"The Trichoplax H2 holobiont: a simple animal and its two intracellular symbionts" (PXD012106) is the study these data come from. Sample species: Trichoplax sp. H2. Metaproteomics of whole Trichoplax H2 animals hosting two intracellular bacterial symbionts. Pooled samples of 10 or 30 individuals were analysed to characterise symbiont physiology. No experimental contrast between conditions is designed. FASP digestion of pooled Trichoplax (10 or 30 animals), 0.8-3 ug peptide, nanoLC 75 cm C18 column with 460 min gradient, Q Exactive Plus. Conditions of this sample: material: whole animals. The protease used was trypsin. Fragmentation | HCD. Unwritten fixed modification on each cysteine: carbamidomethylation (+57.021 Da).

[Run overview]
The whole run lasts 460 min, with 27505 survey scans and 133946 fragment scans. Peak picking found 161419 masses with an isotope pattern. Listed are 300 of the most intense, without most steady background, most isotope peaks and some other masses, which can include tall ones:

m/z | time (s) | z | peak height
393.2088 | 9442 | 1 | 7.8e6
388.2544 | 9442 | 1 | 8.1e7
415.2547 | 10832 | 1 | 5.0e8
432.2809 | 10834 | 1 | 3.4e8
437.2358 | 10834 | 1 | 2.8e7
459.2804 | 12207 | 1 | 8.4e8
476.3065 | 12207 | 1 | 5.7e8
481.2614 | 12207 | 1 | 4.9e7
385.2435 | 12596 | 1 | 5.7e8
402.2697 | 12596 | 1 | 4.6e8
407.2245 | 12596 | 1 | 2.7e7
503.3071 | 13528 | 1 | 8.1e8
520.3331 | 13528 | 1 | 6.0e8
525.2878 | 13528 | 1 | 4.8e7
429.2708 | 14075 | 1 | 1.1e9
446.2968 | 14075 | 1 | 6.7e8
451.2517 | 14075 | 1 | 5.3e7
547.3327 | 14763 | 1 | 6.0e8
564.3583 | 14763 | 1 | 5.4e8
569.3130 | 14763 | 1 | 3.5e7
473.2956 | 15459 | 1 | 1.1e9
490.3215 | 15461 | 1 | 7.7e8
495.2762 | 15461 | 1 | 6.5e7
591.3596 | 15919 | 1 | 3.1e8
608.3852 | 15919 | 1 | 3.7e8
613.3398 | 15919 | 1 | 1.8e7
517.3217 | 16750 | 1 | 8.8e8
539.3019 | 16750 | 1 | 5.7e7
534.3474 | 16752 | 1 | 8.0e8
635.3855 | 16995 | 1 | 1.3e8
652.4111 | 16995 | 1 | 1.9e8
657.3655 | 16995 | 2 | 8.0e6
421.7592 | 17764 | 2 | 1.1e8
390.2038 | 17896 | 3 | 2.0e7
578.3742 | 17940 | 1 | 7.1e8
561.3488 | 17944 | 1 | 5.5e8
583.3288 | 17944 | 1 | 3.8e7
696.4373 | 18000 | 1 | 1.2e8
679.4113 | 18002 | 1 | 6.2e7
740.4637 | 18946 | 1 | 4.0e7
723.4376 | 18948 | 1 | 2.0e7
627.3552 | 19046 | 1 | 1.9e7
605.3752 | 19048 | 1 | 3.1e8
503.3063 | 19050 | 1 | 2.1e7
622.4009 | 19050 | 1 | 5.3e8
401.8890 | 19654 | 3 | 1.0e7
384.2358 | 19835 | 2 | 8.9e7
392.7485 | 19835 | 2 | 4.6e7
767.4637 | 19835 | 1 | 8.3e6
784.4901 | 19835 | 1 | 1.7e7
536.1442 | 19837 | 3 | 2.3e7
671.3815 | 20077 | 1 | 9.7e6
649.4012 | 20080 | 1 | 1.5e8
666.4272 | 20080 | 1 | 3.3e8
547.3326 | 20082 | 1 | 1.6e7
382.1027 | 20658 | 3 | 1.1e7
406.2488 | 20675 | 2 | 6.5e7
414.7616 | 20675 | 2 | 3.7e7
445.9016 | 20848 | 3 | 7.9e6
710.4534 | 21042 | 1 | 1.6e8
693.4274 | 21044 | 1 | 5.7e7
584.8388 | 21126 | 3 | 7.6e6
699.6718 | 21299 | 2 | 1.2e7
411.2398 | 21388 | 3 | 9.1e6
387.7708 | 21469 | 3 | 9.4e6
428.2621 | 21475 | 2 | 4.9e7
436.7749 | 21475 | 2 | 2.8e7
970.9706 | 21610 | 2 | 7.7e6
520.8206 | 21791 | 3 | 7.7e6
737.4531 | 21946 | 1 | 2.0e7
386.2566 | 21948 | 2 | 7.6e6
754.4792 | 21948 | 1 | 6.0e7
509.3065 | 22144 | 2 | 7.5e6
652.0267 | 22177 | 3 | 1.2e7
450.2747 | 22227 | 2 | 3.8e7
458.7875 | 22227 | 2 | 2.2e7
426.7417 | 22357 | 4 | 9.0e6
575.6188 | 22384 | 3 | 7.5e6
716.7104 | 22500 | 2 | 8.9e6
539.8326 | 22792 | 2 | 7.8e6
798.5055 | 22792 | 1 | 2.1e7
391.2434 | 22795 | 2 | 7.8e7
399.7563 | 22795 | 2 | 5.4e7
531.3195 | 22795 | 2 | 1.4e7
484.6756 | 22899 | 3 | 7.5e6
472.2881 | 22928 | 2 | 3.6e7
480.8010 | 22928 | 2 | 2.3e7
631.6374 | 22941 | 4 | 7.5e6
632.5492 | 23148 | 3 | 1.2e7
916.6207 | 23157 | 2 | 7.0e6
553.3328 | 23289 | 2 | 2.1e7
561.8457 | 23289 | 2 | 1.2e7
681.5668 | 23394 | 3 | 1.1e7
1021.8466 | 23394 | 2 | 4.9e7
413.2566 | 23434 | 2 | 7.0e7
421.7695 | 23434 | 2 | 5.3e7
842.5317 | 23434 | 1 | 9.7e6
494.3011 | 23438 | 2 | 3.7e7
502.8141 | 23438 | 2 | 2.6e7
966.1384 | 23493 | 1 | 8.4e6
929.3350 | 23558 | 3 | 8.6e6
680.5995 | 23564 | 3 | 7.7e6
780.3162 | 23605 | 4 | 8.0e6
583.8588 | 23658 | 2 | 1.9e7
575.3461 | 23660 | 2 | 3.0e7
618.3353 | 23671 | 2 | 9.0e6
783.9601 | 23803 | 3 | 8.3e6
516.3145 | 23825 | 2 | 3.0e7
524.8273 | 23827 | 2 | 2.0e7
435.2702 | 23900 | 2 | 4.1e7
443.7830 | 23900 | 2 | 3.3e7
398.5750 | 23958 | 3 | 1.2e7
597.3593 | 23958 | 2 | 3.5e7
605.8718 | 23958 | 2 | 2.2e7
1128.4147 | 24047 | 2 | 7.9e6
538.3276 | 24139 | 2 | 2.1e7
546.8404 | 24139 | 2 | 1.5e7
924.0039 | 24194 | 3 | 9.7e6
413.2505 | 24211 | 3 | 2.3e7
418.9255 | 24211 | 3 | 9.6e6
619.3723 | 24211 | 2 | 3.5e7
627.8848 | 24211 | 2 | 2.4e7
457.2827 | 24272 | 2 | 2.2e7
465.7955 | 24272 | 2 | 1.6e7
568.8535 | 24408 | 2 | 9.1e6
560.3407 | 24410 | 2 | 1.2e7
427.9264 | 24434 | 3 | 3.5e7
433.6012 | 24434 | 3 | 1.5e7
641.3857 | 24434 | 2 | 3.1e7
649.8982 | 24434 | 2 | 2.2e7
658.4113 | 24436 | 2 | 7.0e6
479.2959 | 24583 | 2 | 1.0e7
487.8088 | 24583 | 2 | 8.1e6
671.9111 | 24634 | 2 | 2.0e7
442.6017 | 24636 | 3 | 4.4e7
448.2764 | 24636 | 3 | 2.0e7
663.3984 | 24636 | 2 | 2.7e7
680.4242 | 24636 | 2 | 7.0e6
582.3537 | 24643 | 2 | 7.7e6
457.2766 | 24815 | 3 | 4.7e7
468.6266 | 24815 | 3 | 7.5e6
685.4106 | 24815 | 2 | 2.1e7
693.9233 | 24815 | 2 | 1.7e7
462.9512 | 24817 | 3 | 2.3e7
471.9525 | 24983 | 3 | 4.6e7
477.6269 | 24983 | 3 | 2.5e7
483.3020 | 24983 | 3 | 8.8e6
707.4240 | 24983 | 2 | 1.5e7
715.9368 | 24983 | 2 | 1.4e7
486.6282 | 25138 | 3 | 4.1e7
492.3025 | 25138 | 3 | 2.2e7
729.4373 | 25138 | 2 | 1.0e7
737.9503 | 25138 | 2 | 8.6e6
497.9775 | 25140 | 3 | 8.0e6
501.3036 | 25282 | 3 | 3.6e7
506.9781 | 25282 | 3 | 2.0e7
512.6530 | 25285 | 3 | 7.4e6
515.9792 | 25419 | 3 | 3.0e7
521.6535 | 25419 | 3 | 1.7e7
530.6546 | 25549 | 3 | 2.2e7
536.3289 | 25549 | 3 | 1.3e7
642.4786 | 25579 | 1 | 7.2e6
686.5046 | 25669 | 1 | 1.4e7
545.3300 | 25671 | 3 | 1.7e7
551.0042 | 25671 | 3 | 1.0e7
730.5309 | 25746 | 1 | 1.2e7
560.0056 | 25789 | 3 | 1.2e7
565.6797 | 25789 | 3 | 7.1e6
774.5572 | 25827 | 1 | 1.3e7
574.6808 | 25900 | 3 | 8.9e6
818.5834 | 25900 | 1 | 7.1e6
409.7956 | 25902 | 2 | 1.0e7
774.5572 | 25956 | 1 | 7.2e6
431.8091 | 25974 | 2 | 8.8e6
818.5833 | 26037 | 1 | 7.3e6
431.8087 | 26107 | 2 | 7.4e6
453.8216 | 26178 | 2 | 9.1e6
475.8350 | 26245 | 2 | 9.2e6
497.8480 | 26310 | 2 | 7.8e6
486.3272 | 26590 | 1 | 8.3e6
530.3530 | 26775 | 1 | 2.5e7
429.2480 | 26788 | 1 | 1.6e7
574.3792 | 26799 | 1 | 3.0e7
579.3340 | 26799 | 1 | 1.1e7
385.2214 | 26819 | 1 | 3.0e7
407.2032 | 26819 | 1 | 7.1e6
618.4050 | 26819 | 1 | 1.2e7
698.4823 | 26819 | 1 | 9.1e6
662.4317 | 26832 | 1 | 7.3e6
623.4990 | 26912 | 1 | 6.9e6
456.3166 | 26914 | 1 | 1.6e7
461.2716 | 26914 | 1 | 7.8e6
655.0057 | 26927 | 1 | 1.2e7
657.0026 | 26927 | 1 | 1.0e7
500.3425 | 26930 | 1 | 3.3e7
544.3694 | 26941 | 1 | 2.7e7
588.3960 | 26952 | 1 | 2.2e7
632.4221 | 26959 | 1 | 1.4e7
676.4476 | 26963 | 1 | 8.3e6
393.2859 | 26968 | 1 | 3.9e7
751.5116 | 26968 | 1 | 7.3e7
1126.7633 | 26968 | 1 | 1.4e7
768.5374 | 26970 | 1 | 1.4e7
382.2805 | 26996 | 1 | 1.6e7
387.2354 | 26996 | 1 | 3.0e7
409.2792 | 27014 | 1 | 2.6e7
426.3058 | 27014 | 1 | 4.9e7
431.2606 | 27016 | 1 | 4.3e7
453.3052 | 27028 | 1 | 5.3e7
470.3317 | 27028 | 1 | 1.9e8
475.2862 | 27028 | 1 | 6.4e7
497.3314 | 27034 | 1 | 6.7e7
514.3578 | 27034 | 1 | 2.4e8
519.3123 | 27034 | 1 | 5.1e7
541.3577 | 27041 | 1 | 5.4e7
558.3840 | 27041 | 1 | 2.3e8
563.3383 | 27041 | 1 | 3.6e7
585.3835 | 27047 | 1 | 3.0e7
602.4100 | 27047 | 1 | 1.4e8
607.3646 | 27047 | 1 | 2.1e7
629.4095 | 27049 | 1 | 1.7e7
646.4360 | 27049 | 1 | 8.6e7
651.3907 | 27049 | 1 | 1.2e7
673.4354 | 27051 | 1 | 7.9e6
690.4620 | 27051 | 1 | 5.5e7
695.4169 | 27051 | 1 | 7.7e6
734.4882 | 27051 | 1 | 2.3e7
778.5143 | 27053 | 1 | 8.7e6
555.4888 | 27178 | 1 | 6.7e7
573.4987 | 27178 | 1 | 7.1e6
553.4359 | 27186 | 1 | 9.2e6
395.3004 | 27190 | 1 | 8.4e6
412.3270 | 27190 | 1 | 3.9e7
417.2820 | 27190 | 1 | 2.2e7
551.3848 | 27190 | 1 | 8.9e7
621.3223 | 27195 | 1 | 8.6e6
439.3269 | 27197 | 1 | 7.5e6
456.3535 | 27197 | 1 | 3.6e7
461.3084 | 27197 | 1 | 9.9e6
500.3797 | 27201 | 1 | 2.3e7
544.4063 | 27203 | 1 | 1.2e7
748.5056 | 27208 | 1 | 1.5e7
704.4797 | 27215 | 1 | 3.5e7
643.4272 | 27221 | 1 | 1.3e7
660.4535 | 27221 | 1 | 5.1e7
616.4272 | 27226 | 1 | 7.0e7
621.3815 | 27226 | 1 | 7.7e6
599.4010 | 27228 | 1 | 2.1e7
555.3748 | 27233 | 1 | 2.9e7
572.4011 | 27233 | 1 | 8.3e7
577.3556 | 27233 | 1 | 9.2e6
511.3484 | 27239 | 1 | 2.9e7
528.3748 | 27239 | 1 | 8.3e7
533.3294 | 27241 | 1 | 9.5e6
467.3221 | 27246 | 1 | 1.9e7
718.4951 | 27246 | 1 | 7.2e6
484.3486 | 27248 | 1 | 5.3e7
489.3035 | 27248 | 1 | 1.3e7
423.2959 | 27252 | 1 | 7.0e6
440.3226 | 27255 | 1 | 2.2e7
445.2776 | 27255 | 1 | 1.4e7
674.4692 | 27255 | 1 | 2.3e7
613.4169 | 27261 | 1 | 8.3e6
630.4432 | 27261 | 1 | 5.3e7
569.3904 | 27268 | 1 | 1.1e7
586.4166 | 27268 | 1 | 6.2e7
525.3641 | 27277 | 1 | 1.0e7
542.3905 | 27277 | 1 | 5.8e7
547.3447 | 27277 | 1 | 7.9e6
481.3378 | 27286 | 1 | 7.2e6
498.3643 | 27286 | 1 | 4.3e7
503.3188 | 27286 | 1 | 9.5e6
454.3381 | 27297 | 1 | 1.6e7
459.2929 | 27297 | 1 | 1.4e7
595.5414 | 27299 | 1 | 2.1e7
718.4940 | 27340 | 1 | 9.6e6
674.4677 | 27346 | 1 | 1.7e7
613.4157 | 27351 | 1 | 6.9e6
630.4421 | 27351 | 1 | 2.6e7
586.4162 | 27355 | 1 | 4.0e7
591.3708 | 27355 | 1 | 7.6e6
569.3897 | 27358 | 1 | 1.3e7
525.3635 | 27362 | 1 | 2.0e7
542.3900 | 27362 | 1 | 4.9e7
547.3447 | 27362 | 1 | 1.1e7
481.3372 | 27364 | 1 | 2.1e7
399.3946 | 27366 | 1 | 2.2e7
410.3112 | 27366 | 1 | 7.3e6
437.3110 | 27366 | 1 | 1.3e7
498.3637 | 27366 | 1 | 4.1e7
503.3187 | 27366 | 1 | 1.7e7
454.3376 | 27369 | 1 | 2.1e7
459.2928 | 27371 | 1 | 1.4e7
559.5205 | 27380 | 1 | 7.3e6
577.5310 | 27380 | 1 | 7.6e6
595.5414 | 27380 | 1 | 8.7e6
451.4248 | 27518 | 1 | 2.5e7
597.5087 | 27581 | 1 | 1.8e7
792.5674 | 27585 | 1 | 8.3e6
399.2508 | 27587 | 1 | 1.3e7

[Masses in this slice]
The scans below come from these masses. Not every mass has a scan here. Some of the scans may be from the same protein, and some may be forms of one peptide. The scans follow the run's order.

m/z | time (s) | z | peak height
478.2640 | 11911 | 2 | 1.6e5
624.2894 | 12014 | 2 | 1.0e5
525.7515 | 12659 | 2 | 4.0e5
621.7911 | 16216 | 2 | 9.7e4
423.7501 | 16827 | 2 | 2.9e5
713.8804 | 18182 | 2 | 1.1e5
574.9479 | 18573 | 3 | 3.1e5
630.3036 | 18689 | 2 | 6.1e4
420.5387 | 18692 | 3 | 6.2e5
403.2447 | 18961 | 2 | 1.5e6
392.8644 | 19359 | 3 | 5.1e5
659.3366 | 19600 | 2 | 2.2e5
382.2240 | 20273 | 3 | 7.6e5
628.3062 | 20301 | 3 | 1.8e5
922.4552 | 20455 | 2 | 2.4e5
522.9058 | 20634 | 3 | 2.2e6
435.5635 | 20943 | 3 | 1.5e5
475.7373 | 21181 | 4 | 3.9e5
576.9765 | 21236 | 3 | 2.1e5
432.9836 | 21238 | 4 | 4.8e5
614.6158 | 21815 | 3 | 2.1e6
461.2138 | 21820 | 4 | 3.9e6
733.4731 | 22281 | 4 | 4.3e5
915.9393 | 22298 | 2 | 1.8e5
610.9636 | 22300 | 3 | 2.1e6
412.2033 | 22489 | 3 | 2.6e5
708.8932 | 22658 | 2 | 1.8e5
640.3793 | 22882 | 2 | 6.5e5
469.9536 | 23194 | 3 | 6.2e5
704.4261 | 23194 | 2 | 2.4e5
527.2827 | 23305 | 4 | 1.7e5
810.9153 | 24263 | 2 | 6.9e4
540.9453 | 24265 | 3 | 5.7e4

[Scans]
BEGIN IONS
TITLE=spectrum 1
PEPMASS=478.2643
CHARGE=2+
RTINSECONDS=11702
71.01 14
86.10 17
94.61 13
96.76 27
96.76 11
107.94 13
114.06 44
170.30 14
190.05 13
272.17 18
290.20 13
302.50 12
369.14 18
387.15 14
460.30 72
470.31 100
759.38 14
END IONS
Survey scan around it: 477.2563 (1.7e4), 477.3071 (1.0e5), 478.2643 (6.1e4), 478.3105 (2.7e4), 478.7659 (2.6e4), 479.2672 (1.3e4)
Best match: (ac)-AGDTVVVPR - 99%
From: UBC core domain-containing protein (TRIADDRAFT_63282, B3RVT1, Trichoplax adhaerens)
Fragment ions:
114.06,b1
272.17,y2
369.14,b4-H2O
387.15,b4
470.31,y4

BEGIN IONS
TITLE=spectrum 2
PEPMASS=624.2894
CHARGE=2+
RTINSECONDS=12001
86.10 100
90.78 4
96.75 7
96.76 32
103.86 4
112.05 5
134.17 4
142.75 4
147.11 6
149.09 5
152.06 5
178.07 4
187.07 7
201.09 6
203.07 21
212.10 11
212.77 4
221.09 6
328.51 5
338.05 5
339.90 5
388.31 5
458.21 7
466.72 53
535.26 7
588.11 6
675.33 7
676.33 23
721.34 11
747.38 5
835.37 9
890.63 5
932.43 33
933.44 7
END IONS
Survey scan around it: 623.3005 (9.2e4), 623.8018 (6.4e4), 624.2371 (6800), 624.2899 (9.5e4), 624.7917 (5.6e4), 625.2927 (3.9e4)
Best match: SDLPNADSETAK - 98%
From: Uncharacterized protein (TRIADDRAFT_25019, B3RXU7, Trichoplax adhaerens)
Fragment ions:
86.10,imm. L/I
147.11,y1
187.07,AD internal
203.07,b2
212.10,PN internal
458.21,y9-NH3^2+
466.72,y9^2+
535.26,y5
721.34,y7
835.37,y8
932.43,y9

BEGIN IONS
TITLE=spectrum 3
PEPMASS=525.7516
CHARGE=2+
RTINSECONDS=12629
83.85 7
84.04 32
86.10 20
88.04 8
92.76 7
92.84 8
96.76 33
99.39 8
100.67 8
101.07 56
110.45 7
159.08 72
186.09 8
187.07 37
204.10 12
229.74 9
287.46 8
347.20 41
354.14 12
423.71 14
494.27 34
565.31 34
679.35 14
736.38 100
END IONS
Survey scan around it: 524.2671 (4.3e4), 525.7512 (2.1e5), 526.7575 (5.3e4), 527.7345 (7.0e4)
Best match: DAQGNAFATR - 99%
From: 40S ribosomal protein S4 (TRIADDRAFT_37748, B3RYD1, Trichoplax adhaerens)
Fragment ions:
84.04,imm. Q-NH3
88.04,a1
101.07,imm. Q
159.08,a2
186.09,QG internal
187.07,b2
347.20,y3
354.14,b4-H2O
494.27,y4
565.31,y5
679.35,y6
736.38,y7

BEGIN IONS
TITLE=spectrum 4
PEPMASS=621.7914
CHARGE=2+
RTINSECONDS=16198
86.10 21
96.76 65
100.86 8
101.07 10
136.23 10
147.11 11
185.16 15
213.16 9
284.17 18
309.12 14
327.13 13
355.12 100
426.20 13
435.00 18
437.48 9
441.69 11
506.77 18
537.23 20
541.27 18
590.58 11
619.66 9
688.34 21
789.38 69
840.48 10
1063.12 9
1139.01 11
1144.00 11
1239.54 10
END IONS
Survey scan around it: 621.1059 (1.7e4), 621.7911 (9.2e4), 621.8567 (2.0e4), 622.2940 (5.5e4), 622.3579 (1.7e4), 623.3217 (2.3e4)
Best match: (pyro)-QAGDVTFADAHK - 99%
From: RRM domain-containing protein (TRIADDRAFT_23659, B3RTL0, Trichoplax adhaerens)
Fragment ions:
101.07,imm. Q
147.11,y1
284.17,y2
327.13,a4
355.12,b4
537.23,b6-H2O
541.27,y5
688.34,y6
789.38,y7

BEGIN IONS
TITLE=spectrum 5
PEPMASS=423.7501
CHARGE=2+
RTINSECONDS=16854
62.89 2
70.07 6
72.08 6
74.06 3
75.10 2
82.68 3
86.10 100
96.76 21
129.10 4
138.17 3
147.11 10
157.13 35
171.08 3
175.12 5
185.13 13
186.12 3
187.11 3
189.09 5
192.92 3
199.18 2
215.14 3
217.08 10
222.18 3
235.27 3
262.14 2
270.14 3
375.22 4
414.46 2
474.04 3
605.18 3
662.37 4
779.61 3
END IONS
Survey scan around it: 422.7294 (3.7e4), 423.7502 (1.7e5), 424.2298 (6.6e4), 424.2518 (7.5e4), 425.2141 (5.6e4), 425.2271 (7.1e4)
Best match: LATSVLDK - 45%
From: Uncharacterized protein (TRIADDRAFT_25019, B3RXU7, Trichoplax adhaerens), if the peptide is right
Fragment ions:
72.08,imm. V
74.06,imm. T
86.10,imm. L/I
129.10,y1-H2O
147.11,y1
157.13,a2
171.08,TS-H2O internal
185.13,b2
187.11,SV internal
189.09,TS internal
262.14,y2
375.22,y3
662.37,y6

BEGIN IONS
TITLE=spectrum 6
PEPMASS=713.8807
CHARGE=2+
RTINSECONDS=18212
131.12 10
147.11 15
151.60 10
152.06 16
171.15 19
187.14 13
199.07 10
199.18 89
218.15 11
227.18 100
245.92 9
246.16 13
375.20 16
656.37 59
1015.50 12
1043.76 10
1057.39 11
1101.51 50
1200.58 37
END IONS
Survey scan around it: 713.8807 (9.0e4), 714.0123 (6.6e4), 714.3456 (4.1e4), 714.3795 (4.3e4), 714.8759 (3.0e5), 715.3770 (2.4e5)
Best match: LIVSDDQPAIEAR - 90%
From: Cytoplasmic FMR1-interacting protein (TRIADDRAFT_31791, B3S9J3, Trichoplax adhaerens)
Fragment ions:
199.18,a2
227.18,b2
246.16,y2
375.20,y3
656.37,y6
1101.51,y10
1200.58,y11

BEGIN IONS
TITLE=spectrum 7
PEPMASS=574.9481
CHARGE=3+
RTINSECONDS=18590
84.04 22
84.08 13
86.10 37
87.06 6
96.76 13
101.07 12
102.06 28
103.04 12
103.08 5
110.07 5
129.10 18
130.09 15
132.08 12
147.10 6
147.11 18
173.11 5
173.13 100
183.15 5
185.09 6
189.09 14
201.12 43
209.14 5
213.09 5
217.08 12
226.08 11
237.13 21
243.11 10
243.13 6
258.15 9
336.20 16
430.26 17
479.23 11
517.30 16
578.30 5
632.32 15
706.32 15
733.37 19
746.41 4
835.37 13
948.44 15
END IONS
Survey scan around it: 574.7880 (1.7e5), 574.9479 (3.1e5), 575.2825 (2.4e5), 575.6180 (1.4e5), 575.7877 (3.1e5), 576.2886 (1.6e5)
Best match: NQVHVPDAETDSPSVK - 99%
From: Uncharacterized protein (TRIADDRAFT_25019, B3RXU7, Trichoplax adhaerens)
Fragment ions:
84.04,imm. E-H2O
84.08,imm. K-NH3
87.06,a1
101.07,imm. Q
102.06,imm. E
110.07,imm. H
129.10,y1-H2O
130.09,y1-NH3
147.11,y1
226.08,b2-NH3
243.11,b2
336.20,VHV internal
430.26,y4
479.23,b4
517.30,y5
578.30,b5
632.32,y6
733.37,y7

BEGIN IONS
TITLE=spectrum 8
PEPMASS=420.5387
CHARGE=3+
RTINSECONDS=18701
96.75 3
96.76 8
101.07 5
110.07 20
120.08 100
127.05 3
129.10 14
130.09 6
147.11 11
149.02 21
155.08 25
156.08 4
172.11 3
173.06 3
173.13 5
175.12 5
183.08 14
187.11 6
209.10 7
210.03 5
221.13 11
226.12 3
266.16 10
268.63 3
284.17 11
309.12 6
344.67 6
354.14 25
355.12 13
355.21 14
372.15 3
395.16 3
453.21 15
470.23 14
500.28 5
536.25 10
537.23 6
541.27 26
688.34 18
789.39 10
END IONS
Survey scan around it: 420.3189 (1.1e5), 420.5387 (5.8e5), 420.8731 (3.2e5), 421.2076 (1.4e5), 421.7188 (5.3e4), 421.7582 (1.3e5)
Relative to scan 4, this peptide measures about 17.03 Da heavier. Recurring here: scan 4's y1, y2, y5, y6 and y7. Shifted by that mass: scan 4's b4 to 372.15.
Best match: QAGDVTFADAHK - 99%
From: RRM domain-containing protein (TRIADDRAFT_23659, B3RTL0, Trichoplax adhaerens)
Fragment ions:
101.07,a1
110.07,imm. H
120.08,imm. F
129.10,y1-H2O
130.09,y1-NH3
147.11,y1
172.11,a2
173.06,GD internal
183.08,b2-NH3
209.10,AH internal
266.16,y2-H2O
284.17,y2
344.67,y6^2+
354.14,b4-H2O
355.12,b4-NH3
355.21,y3
372.15,b4
453.21,b5-H2O
470.23,y4
541.27,y5
688.34,y6
789.39,y7

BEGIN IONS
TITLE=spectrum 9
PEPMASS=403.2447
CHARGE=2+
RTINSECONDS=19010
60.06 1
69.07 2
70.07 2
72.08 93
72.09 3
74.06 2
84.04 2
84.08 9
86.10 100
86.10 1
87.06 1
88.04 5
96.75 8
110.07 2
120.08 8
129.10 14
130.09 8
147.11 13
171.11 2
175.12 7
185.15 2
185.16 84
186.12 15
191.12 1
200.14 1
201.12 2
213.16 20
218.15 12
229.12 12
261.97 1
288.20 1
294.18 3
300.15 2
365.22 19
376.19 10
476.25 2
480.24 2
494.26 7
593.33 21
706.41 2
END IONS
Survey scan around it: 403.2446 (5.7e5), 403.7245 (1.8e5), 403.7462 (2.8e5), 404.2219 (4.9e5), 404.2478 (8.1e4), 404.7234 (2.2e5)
Best match: VIVEFAK - 99%
From: RRM domain-containing protein (TRIADDRAFT_23659, B3RTL0, Trichoplax adhaerens)
Fragment ions:
72.08,imm. V
84.04,imm. E-H2O
84.08,imm. K-NH3
86.10,imm. L/I
120.08,imm. F
129.10,y1-H2O
130.09,y1-NH3
147.11,y1
185.16,a2
200.14,y2-H2O
201.12,y2-NH3
213.16,b2
218.15,y2
229.12,VE internal
365.22,y3
376.19,VEF internal
476.25,y4-H2O
494.26,y4
593.33,y5
706.41,y6

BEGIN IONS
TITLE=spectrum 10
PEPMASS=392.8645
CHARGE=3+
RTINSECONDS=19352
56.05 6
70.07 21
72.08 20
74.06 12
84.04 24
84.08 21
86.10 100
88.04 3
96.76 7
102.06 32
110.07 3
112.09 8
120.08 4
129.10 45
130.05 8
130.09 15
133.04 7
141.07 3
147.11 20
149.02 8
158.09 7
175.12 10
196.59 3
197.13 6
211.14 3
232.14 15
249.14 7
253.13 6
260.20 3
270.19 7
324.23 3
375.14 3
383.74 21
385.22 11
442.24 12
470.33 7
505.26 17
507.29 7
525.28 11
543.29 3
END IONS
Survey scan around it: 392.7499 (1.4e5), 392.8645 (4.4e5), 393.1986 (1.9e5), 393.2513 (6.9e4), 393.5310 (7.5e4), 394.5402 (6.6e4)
Best match: RLDGTELCGR - 99%
From: RRM domain-containing protein (TRIADDRAFT_23659, B3RTL0, Trichoplax adhaerens)
Fragment ions:
74.06,imm. T
84.04,imm. E-H2O
86.10,imm. L/I
88.04,imm. D
102.06,imm. E
112.09,imm. R-NH3
133.04,imm. C(cam)
158.09,y1-NH3
175.12,y1
196.59,y3^2+
232.14,y2
253.13,y4^2+
270.19,b2
375.14,y3-NH3
385.22,b3
442.24,b4
505.26,y4
525.28,b5-H2O
543.29,b5

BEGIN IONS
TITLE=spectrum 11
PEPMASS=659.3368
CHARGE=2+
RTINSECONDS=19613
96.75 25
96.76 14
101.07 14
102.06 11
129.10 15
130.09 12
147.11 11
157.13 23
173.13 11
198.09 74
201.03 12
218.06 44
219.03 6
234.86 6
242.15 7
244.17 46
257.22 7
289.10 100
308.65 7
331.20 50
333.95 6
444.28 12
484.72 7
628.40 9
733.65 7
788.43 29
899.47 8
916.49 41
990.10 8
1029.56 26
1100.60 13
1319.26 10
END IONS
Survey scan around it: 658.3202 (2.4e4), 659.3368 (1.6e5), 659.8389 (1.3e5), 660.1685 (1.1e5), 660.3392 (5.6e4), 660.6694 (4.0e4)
Best match: GCALQCAILSPK - 99%
From: Uncharacterized protein (TRIADDRAFT_25019, B3RXU7, Trichoplax adhaerens)
Fragment ions:
101.07,imm. Q
129.10,y1-H2O
130.09,y1-NH3
147.11,y1
218.06,b2
242.15,LQ internal
244.17,y2
289.10,b3
331.20,y3
444.28,y4
628.40,y6
788.43,y7
899.47,y8-NH3
916.49,y8
1029.56,y9
1100.60,y10

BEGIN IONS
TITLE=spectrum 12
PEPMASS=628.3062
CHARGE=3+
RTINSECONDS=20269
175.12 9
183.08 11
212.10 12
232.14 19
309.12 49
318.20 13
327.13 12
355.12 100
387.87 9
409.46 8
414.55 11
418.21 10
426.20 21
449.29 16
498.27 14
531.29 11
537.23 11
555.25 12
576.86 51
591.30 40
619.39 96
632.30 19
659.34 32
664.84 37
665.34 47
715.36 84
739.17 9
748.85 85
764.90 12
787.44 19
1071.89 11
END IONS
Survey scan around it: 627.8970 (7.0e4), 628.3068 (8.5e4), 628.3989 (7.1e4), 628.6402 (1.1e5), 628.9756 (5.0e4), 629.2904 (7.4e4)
Best match: (pyro)-QAGDVTFADAHKQLGEGR - 99%
From: RRM domain-containing protein (TRIADDRAFT_23659, B3RTL0, Trichoplax adhaerens)
Fragment ions:
175.12,y1
183.08,b2
212.10,a3
232.14,y2
327.13,a4
355.12,b4
418.21,y4
498.27,y9^2+
531.29,y5
537.23,b6-H2O
555.25,b6
591.30,y11^2+
659.34,y6
664.84,y12^2+
665.34,y12^2+ iso1
715.36,y13^2+
764.90,y14^2+
787.44,y7

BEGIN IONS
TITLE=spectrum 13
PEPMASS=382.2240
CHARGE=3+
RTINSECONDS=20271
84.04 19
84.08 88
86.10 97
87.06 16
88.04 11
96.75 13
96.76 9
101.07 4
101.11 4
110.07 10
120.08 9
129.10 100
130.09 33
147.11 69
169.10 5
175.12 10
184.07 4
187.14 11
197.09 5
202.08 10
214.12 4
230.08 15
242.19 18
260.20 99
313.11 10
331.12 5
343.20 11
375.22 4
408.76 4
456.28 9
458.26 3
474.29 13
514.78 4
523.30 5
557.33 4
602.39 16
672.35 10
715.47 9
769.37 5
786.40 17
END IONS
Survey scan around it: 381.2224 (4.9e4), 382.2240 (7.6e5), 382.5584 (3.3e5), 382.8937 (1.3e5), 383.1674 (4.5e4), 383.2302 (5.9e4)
Best match: VNDTIKVDLK - 99%
From: 40S ribosomal protein S4 (TRIADDRAFT_37748, B3RYD1, Trichoplax adhaerens)
Fragment ions:
84.08,imm. K-NH3
86.10,imm. L/I
87.06,imm. N
88.04,imm. D
101.11,imm. K
129.10,y1-H2O
130.09,y1-NH3
147.11,y1
197.09,b2-NH3
202.08,ND-CO internal
214.12,b2
230.08,ND internal
242.19,y2-H2O
260.20,y2
313.11,NDT-H2O internal
331.12,NDT internal
343.20,KVD internal
375.22,y3
408.76,y7^2+
456.28,y4-H2O
458.26,DTIK internal
474.29,y4
514.78,y9-NH3^2+
523.30,y9^2+
602.39,y5
715.47,y6

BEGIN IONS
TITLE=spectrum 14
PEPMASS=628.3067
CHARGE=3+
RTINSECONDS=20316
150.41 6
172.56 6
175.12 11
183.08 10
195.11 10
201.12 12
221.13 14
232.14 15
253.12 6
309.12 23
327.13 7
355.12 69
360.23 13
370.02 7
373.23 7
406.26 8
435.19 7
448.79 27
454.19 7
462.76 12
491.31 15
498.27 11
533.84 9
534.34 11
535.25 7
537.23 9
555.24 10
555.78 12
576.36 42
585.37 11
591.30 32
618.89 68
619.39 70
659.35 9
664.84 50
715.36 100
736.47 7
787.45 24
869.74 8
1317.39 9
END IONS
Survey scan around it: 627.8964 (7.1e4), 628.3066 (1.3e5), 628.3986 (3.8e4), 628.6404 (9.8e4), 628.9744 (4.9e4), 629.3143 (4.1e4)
The same precursor as scan 12. Shared peaks include that scan's y1, y2, y6, y7, y9^2+, y11^2+, y12^2+ and y13^2+.
Best match: (pyro)-QAGDVTFADAHKQLGEGR - 99%
From: RRM domain-containing protein (TRIADDRAFT_23659, B3RTL0, Trichoplax adhaerens)
Fragment ions:
175.12,y1
183.08,b2
201.12,VT internal
232.14,y2
327.13,a4
355.12,b4
435.19,TFAD internal
454.19,b5
462.76,y8^2+
498.27,y9^2+
537.23,b6-H2O
555.24,b6
555.78,y10^2+
591.30,y11^2+
659.35,y6
664.84,y12^2+
715.36,y13^2+
787.45,y7

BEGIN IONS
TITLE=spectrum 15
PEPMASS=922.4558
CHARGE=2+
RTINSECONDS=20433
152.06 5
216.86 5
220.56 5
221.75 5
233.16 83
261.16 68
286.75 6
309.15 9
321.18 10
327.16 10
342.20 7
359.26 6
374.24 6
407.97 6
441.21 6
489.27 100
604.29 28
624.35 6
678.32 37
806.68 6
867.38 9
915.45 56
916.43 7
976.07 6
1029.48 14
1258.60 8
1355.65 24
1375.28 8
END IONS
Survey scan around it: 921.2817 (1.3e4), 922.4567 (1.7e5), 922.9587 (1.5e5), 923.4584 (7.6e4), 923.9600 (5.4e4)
Best match: FLLDPTQNPDVDPASSK - 99%
From: Aminopeptidase (TRIADDRAFT_35766, B3RU54, Trichoplax adhaerens)
Fragment ions:
233.16,a2
261.16,b2
309.15,PTQ-H2O internal
321.18,y3
327.16,PTQ internal
342.20,LLD internal
374.24,b3
441.21,PTQN internal
489.27,b4
604.29,y6
678.32,y13^2+
915.45,y9
1029.48,y10
1258.60,y12
1355.65,b12

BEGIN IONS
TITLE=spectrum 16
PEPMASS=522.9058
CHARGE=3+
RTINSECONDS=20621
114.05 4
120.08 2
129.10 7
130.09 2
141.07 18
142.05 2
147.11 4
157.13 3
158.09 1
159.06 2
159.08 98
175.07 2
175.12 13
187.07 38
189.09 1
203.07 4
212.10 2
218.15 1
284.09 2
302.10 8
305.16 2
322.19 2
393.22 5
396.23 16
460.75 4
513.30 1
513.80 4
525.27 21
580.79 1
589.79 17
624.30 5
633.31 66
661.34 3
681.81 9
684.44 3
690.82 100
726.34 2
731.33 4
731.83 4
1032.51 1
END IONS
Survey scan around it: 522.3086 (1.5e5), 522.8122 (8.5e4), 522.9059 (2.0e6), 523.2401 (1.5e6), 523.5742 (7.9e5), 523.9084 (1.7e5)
Best match: DADSEEEIREAFR - 99%
From: Calmodulin (TRIADDRAFT_37105, B3RJX8, Trichoplax adhaerens)
Fragment ions:
120.08,imm. F
158.09,y1-NH3
159.08,a2
175.07,DS-CO internal
175.12,y1
187.07,b2
203.07,DS internal
284.09,b3-H2O
302.10,b3
305.16,y2-NH3
322.19,y2
393.22,y3
396.23,y6^2+
460.75,y7^2+
525.27,y8^2+
580.79,y9-H2O^2+
589.79,y9^2+
624.30,y10-H2O^2+
633.31,y10^2+
661.34,y5-NH3
681.81,y11-H2O^2+
690.82,y11^2+
726.34,y12^2+
1032.51,y8-NH3

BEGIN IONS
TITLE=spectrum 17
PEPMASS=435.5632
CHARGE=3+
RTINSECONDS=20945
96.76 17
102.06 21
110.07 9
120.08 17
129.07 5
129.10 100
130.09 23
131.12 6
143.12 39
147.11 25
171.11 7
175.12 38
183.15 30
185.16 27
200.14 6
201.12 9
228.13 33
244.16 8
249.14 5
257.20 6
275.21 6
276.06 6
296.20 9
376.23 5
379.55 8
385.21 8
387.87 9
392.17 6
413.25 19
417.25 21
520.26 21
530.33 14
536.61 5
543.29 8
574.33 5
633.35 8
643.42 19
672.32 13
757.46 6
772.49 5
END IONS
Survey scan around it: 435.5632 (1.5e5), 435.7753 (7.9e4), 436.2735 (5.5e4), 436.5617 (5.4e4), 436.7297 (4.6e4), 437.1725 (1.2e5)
Against scan 10, this peptide measures about 128.10 Da heavier. Recurring here: that scan's b3 and b5. Shifted by that mass: that scan's y4 to 633.35 (y5 here).
Best match: RLDGTELCGRK - 99%
From: RRM domain-containing protein (TRIADDRAFT_23659, B3RTL0, Trichoplax adhaerens)
Fragment ions:
102.06,imm. E
129.10,y1-H2O
130.09,y1-NH3
147.11,y1
385.21,b3
520.26,y4
543.29,b5
633.35,y5
672.32,b6

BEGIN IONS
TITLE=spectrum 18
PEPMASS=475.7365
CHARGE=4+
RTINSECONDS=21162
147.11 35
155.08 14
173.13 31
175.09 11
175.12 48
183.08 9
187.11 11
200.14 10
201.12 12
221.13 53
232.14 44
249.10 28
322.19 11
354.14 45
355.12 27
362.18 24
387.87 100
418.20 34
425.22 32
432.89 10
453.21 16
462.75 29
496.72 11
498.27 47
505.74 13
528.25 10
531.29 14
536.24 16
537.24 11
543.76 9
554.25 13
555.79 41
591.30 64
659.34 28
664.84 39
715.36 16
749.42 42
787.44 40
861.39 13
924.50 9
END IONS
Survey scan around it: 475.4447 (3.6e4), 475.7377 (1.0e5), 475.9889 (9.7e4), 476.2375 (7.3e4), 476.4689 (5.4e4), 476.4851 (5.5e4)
Against scan 14, the neutral mass is about 17.02 Da heavier. The peaks in common include scan 14's y6, y7, y8^2+, y9^2+, y10^2+, y11^2+, y12^2+ and y13^2+.
Best match: QAGDVTFADAHKQLGEGR - 99%
From: RRM domain-containing protein (TRIADDRAFT_23659, B3RTL0, Trichoplax adhaerens)
Fragment ions:
173.13,VT-CO internal
175.12,y1
183.08,b2-NH3
201.12,VT internal
232.14,y2
354.14,b4-H2O
355.12,b4-NH3
418.20,y4
453.21,b5-H2O
462.75,y8^2+
498.27,y9^2+
531.29,y5
554.25,b6-H2O
555.79,y10^2+
591.30,y11^2+
659.34,y6
664.84,y12^2+
715.36,y13^2+
787.44,y7
924.50,y8

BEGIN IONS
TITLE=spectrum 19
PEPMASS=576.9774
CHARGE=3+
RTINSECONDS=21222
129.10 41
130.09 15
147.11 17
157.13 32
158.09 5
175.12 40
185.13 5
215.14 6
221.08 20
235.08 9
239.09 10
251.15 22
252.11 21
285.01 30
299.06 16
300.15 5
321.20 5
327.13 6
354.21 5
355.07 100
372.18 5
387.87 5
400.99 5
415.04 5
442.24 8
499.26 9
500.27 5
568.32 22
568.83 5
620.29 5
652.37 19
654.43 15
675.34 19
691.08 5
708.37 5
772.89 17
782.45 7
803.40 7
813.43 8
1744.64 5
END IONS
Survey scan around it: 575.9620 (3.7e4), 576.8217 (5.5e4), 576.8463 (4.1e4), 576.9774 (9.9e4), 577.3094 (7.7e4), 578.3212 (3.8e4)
Best match: AIEKELEIQENERK - 90%
From: Uncharacterized protein (TRIADDRAFT_25019, B3RXU7, Trichoplax adhaerens)
Fragment ions:
129.10,y1-H2O
130.09,y1-NH3
147.11,y1
157.13,a2
185.13,b2
372.18,ELE internal
500.27,IEKE internal
675.34,y5
708.37,y11^2+
772.89,y12^2+
803.40,y6
813.43,b7

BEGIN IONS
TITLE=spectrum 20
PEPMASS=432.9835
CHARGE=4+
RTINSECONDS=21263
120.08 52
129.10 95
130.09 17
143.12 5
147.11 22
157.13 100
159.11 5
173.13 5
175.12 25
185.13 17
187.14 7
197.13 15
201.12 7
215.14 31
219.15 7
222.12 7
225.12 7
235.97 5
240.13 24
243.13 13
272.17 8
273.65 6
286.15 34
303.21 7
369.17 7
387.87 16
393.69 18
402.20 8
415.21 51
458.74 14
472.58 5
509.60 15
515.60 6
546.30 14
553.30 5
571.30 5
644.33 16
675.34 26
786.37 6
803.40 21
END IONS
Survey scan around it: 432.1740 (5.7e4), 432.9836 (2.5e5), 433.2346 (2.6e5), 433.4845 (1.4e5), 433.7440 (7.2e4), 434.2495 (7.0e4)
Same neutral mass as scan 19, at another charge. Recurring here: scan 19's b2, y1, y5 and y6.
Best match: AIEKELEIQENERK - 99%
From: Uncharacterized protein (TRIADDRAFT_25019, B3RXU7, Trichoplax adhaerens)
Fragment ions:
129.10,y1-H2O
130.09,y1-NH3
147.11,y1
157.13,a2
185.13,b2
215.14,IE-CO internal
225.12,IE-H2O internal
243.13,IE internal
273.65,y4^2+
286.15,ER internal
303.21,y2
393.69,y6-NH3^2+
402.20,y6^2+
458.74,y7^2+
472.58,y11^3+
515.60,y12^3+
546.30,y4
553.30,y13^3+
571.30,b5
644.33,y10^2+
675.34,y5
786.37,y6-NH3
803.40,y6

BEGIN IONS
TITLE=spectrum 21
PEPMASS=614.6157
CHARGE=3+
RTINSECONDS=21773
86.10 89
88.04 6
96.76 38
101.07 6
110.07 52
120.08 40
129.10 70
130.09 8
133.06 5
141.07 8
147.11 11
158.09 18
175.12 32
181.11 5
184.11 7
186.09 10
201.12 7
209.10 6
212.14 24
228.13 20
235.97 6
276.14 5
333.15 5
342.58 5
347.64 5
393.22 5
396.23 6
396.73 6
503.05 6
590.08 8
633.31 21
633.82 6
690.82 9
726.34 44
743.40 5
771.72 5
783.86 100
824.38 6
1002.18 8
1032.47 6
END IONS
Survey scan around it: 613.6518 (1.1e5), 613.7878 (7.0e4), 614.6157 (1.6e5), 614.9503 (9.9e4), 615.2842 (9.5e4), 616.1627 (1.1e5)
Against scan 16, the neutral mass is about 275.13 Da heavier. Recurring here: that scan's y1, y3, y6^2+, y10^2+, y11^2+ and y12^2+.
Best match: M(ox)KDADSEEEIREAFR - 99%
From: Calmodulin (TRIADDRAFT_37105, B3RJX8, Trichoplax adhaerens)
Fragment ions:
86.10,imm. L/I
88.04,imm. D
120.08,imm. F
158.09,y1-NH3
175.12,y1
212.14,b2-CH4SO
276.14,b2
393.22,y3
396.23,y6^2+
396.73,y6^2+ iso1
633.31,y10^2+
690.82,y11^2+
726.34,y12^2+
783.86,y13^2+

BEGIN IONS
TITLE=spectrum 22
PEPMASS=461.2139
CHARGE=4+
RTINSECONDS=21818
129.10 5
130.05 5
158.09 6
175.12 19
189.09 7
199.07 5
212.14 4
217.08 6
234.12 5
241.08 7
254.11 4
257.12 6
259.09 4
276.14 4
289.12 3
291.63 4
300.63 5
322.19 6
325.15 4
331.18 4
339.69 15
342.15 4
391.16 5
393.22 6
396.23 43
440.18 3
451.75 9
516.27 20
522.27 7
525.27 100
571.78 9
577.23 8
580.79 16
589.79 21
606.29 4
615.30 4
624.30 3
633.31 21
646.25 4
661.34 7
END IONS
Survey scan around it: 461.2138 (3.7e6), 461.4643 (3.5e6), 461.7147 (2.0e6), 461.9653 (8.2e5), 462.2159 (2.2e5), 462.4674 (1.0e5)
The same neutral mass as scan 21, in a different charge state. Shared peaks include that scan's b2, y1, y3, y6^2+ and y10^2+.
Best match: M(ox)KDADSEEEIREAFR - 99%
From: Calmodulin (TRIADDRAFT_37105, B3RJX8, Trichoplax adhaerens)
Fragment ions:
158.09,y1-NH3
175.12,y1
189.09,SE-CO internal
199.07,SE-H2O internal
212.14,b2-CH4SO
217.08,SE internal
241.08,EE-H2O internal
259.09,EE internal
276.14,b2
289.12,b5^2+
322.19,y2
331.18,y5-NH3^2+
339.69,y5^2+
391.16,b3
393.22,y3
396.23,y6^2+
451.75,y7-H2O^2+
516.27,y8-H2O^2+
522.27,y4
525.27,y8^2+
577.23,b5
580.79,y9-H2O^2+
589.79,y9^2+
624.30,y10-H2O^2+
633.31,y10^2+
646.25,b6-H2O
661.34,y5-NH3

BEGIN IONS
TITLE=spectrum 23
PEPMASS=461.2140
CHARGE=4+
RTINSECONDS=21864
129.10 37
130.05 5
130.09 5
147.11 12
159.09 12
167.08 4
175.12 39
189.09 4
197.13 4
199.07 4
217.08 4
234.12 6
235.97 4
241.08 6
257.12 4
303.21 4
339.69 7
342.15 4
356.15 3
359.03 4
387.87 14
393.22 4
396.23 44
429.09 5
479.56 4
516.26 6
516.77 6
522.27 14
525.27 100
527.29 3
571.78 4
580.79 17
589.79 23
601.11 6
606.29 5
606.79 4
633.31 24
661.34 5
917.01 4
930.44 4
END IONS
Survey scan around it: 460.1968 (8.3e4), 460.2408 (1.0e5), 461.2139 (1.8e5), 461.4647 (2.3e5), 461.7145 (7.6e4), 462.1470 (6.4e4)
Same precursor as scan 22. Recurring here: scan 22's y1, y3, y4, y5^2+, y6^2+, y8^2+, y9^2+ and y10^2+.
Best match: M(ox)KDADSEEEIREAFR - 99%
From: Calmodulin (TRIADDRAFT_37105, B3RJX8, Trichoplax adhaerens)
Fragment ions:
175.12,y1
189.09,SE-CO internal
199.07,SE-H2O internal
217.08,SE internal
339.69,y5^2+
393.22,y3
396.23,y6^2+
516.26,y8-H2O^2+
516.77,y8-H2O^2+ iso1
522.27,y4
525.27,y8^2+
580.79,y9-H2O^2+
589.79,y9^2+
633.31,y10^2+
661.34,y5-NH3

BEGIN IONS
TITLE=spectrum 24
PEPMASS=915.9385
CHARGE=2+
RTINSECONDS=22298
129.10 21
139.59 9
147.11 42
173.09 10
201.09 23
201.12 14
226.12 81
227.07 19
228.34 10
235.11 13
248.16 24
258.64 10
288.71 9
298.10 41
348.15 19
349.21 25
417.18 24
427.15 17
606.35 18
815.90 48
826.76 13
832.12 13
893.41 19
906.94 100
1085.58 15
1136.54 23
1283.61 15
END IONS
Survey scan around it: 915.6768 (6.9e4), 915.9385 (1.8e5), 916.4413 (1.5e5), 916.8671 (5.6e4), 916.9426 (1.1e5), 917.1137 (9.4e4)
Best match: EAFSLFDKDGDGSITTK - 99%
From: Calmodulin (TRIADDRAFT_37105, B3RJX8, Trichoplax adhaerens)
Fragment ions:
129.10,y1-H2O
147.11,y1
173.09,a2
201.09,b2
201.12,SL internal
235.11,FS internal
248.16,y2
348.15,b3
349.21,y3
417.18,b4-H2O
606.35,y6
815.90,y15^2+
893.41,y9
906.94,precursor-H2O^2+
1136.54,y11
1283.61,y12

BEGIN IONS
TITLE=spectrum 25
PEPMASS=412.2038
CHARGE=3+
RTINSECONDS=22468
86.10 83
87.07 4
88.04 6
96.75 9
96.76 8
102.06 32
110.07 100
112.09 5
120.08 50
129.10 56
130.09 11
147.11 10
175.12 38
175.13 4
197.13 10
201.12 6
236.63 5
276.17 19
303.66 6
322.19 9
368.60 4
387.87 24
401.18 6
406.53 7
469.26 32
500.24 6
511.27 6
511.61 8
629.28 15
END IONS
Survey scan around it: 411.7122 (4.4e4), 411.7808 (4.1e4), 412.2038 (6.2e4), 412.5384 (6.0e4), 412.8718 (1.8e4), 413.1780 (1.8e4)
Best match: ERDVEHFFR - 99%
From: RRM domain-containing protein (TRIADDRAFT_23659, B3RTL0, Trichoplax adhaerens)
Fragment ions:
88.04,imm. D
102.06,a1
110.07,imm. H
112.09,imm. R-NH3
120.08,imm. F
175.12,y1
303.66,y4^2+
322.19,y2
401.18,b3
406.53,precursor-NH3^3+
469.26,y3
500.24,b4
629.28,b5

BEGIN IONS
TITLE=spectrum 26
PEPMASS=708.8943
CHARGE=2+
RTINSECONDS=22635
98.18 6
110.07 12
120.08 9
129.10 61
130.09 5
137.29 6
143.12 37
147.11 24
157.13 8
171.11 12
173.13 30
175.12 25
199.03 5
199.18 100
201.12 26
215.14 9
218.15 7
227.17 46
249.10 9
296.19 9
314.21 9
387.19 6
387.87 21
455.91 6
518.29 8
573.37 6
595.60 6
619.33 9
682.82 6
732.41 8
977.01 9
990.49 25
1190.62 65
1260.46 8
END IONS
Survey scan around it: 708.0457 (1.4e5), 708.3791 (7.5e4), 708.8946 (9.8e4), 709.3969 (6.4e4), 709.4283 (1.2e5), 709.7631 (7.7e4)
Best match: ILSLEEITLEEK - 99%
From: Uncharacterized protein (TRIADDRAFT_25019, B3RXU7, Trichoplax adhaerens)
Fragment ions:
129.10,y1-H2O
130.09,y1-NH3
147.11,y1
173.13,LS-CO internal
199.18,a2
201.12,LS internal
215.14,IT internal
227.17,b2
296.19,b3-H2O
314.21,b3
387.19,y3-H2O
518.29,y4
619.33,y5
732.41,y6
990.49,y8
1190.62,y10

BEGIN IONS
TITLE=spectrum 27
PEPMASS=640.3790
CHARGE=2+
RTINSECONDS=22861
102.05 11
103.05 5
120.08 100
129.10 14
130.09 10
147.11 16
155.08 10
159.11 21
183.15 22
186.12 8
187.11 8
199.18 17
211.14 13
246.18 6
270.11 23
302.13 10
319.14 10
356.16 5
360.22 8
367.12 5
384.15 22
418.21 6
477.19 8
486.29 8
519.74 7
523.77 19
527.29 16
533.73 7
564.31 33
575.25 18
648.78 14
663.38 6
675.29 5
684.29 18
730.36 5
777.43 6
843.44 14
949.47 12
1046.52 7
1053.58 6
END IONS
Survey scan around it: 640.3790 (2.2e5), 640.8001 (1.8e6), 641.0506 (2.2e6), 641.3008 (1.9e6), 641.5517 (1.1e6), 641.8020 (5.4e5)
Best match: IIPLLDEPELK - 99%
From: Aminopeptidase (TRIADDRAFT_35766, B3RU54, Trichoplax adhaerens)
Fragment ions:
102.05,imm. E
129.10,y1-H2O
130.09,y1-NH3
147.11,y1
199.18,a2
486.29,y4
527.29,y9^2+
730.36,y6
843.44,y7
1053.58,y9
Apparently also in the isolation window: SVEM(ox)HHESLTEAFPGDNVGFNVK, 4+, precursor 640.80. Ions: b2 187.11, y2 246.18, y3 360.22, y5 564.31, y6 663.38, y7 777.43, y9 949.47, y10 1046.52

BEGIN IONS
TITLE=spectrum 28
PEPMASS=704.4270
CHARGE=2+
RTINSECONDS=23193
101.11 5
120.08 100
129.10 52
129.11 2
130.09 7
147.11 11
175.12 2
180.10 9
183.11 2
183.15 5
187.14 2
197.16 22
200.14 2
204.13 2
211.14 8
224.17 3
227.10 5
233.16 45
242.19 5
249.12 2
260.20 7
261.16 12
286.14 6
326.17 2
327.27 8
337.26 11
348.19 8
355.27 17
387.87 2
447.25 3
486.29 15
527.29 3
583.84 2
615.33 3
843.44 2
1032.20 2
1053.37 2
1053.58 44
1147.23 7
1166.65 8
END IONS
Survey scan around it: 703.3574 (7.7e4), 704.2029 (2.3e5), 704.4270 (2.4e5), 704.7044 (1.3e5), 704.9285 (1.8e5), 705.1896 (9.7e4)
Against scan 27, this peptide measures about 128.10 Da heavier. The peaks in common include scan 27's y1, y4, y7, y9 and y9^2+.
Best match: KIIPLLDEPELK - 99%
From: Aminopeptidase (TRIADDRAFT_35766, B3RU54, Trichoplax adhaerens)
Fragment ions:
101.11,a1
129.10,y1-H2O
130.09,y1-NH3
147.11,y1
224.17,b2-H2O
242.19,b2
260.20,y2
327.27,a3
337.26,b3-H2O
355.27,b3
486.29,y4
527.29,y9^2+
583.84,y10^2+
615.33,y5
843.44,y7
1053.58,y9
1166.65,y10

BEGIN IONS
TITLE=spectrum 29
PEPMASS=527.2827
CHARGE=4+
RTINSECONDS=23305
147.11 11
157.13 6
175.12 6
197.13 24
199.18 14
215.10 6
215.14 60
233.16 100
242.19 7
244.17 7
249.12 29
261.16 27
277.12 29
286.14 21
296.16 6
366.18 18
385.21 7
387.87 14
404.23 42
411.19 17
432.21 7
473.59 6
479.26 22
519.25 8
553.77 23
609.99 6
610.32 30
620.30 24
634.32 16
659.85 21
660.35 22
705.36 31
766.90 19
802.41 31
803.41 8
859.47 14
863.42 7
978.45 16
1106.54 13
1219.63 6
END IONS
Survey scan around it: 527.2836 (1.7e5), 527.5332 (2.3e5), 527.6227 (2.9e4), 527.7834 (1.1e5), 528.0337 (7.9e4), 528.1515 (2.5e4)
Best match: LFEIADVVIKDDKTDTGAR - 99%
From: Phenylalanine--tRNA ligase beta subunit (TRIADDRAFT_50402, B3RZG9, Trichoplax adhaerens)
Fragment ions:
175.12,y1
215.10,DV internal
233.16,a2
242.19,IK internal
249.12,FE-CO internal
261.16,b2
277.12,FE internal
286.14,ADV internal
385.21,ADVV internal
404.23,y4
432.21,y8^2+
519.25,y5
553.77,y10^2+
610.32,y11^2+
620.30,y6
659.85,y12^2+
660.35,y12^2+ iso1
766.90,y14^2+
802.41,y15^2+
863.42,y8
978.45,y9
1106.54,y10
1219.63,y11
Apparently also in the isolation window: DIHLPSVLACDVIK, 3+, precursor 527.29. Ions: y1 147.11, b3 366.18, b4 479.26, y5 634.32, y6 705.36

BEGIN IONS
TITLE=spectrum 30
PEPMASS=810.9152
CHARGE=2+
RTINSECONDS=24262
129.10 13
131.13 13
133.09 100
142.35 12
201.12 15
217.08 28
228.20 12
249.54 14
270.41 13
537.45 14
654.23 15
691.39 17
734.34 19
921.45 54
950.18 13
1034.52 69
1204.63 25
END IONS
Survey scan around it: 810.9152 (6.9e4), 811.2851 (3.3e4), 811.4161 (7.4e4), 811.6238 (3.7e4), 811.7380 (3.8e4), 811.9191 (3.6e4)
Best match: TDISGLIDDAFNLAR - 90%
From: Aminopeptidase (TRIADDRAFT_35766, B3RU54, Trichoplax adhaerens)
Fragment ions:
201.12,IS internal
217.08,b2
691.39,y6
921.45,y8
1034.52,y9
1204.63,y11

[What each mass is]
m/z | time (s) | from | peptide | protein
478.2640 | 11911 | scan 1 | (ac)-AGDTVVVPR | UBC core domain-containing protein (B3RVT1)
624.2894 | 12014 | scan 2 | SDLPNADSETAK | Uncharacterized protein (B3RXU7)
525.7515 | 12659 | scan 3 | DAQGNAFATR | 40S ribosomal protein S4 (B3RYD1)
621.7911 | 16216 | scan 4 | (pyro)-QAGDVTFADAHK | RRM domain-containing protein (B3RTL0)
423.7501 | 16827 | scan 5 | LATSVLDK (only a guess) | Uncharacterized protein (B3RXU7), if the peptide is right
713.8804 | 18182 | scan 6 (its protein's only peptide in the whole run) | LIVSDDQPAIEAR | Cytoplasmic FMR1-interacting protein (B3S9J3) (rests on one peptide)
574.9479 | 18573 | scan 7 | NQVHVPDAETDSPSVK | Uncharacterized protein (B3RXU7)
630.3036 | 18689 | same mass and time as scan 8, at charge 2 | QAGDVTFADAHK | RRM domain-containing protein (B3RTL0)
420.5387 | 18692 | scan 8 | QAGDVTFADAHK | RRM domain-containing protein (B3RTL0)
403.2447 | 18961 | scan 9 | VIVEFAK | RRM domain-containing protein (B3RTL0)
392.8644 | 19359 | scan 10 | RLDGTELCGR | RRM domain-containing protein (B3RTL0)
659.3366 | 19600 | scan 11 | GCALQCAILSPK | Uncharacterized protein (B3RXU7)
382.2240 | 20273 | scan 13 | VNDTIKVDLK | 40S ribosomal protein S4 (B3RYD1)
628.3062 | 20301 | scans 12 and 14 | (pyro)-QAGDVTFADAHKQLGEGR | RRM domain-containing protein (B3RTL0)
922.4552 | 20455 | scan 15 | FLLDPTQNPDVDPASSK | Aminopeptidase (B3RU54)
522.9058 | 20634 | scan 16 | DADSEEEIREAFR | Calmodulin (B3RJX8)
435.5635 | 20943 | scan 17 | RLDGTELCGRK | RRM domain-containing protein (B3RTL0)
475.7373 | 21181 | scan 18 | QAGDVTFADAHKQLGEGR | RRM domain-containing protein (B3RTL0)
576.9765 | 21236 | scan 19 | AIEKELEIQENERK | Uncharacterized protein (B3RXU7)
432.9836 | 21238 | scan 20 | AIEKELEIQENERK | Uncharacterized protein (B3RXU7)
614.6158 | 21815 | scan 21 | M(ox)KDADSEEEIREAFR | Calmodulin (B3RJX8)
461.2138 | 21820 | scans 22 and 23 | M(ox)KDADSEEEIREAFR | Calmodulin (B3RJX8)
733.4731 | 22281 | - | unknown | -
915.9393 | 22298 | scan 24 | EAFSLFDKDGDGSITTK | Calmodulin (B3RJX8)
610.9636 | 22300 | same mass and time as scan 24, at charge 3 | EAFSLFDKDGDGSITTK | Calmodulin (B3RJX8)
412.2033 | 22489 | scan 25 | ERDVEHFFR | RRM domain-containing protein (B3RTL0)
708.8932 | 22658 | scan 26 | ILSLEEITLEEK | Uncharacterized protein (B3RXU7)
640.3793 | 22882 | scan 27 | IIPLLDEPELK | Aminopeptidase (B3RU54)
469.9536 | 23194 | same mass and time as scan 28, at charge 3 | KIIPLLDEPELK | Aminopeptidase (B3RU54)
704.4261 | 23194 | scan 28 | KIIPLLDEPELK | Aminopeptidase (B3RU54)
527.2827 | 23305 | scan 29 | LFEIADVVIKDDKTDTGAR | Phenylalanine--tRNA ligase beta subunit (B3RZG9)
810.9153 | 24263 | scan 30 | TDISGLIDDAFNLAR | Aminopeptidase (B3RU54)
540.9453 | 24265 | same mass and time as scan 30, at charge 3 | TDISGLIDDAFNLAR | Aminopeptidase (B3RU54)

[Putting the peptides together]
- Scans 2, 7, 11, 19, 20 and 26: 5 peptides of Uncharacterized protein (TRIADDRAFT_25019, B3RXU7, Trichoplax adhaerens). These scans cover residues 186-197, 376-387, 460-475, 485-496 and 571-584 of its 816 residues. Scan 5 may belong here too.
- Scans 3 and 13: 2 peptides of 40S ribosomal protein S4 (TRIADDRAFT_37748, B3RYD1, Trichoplax adhaerens). These scans cover residues 156-165 and 212-221 of its 263 residues.
- Scans 4, 8, 9, 10, 12, 14, 17, 18 and 25: 6 peptides of RRM domain-containing protein (TRIADDRAFT_23659, B3RTL0, Trichoplax adhaerens). These scans cover residues 15-23, 65-71, 126-143 and 160-170 of its 266 residues.
- Scans 15, 27, 28 and 30: 4 peptides of Aminopeptidase (TRIADDRAFT_35766, B3RU54, Trichoplax adhaerens). These scans cover residues 169-180, 516-532 and 613-627 of its 916 residues.
- Scans 16, 21, 22, 23 and 24: 3 peptides of Calmodulin (TRIADDRAFT_37105, B3RJX8, Trichoplax adhaerens). These scans cover residues 15-31 and 77-91 of its 149 residues.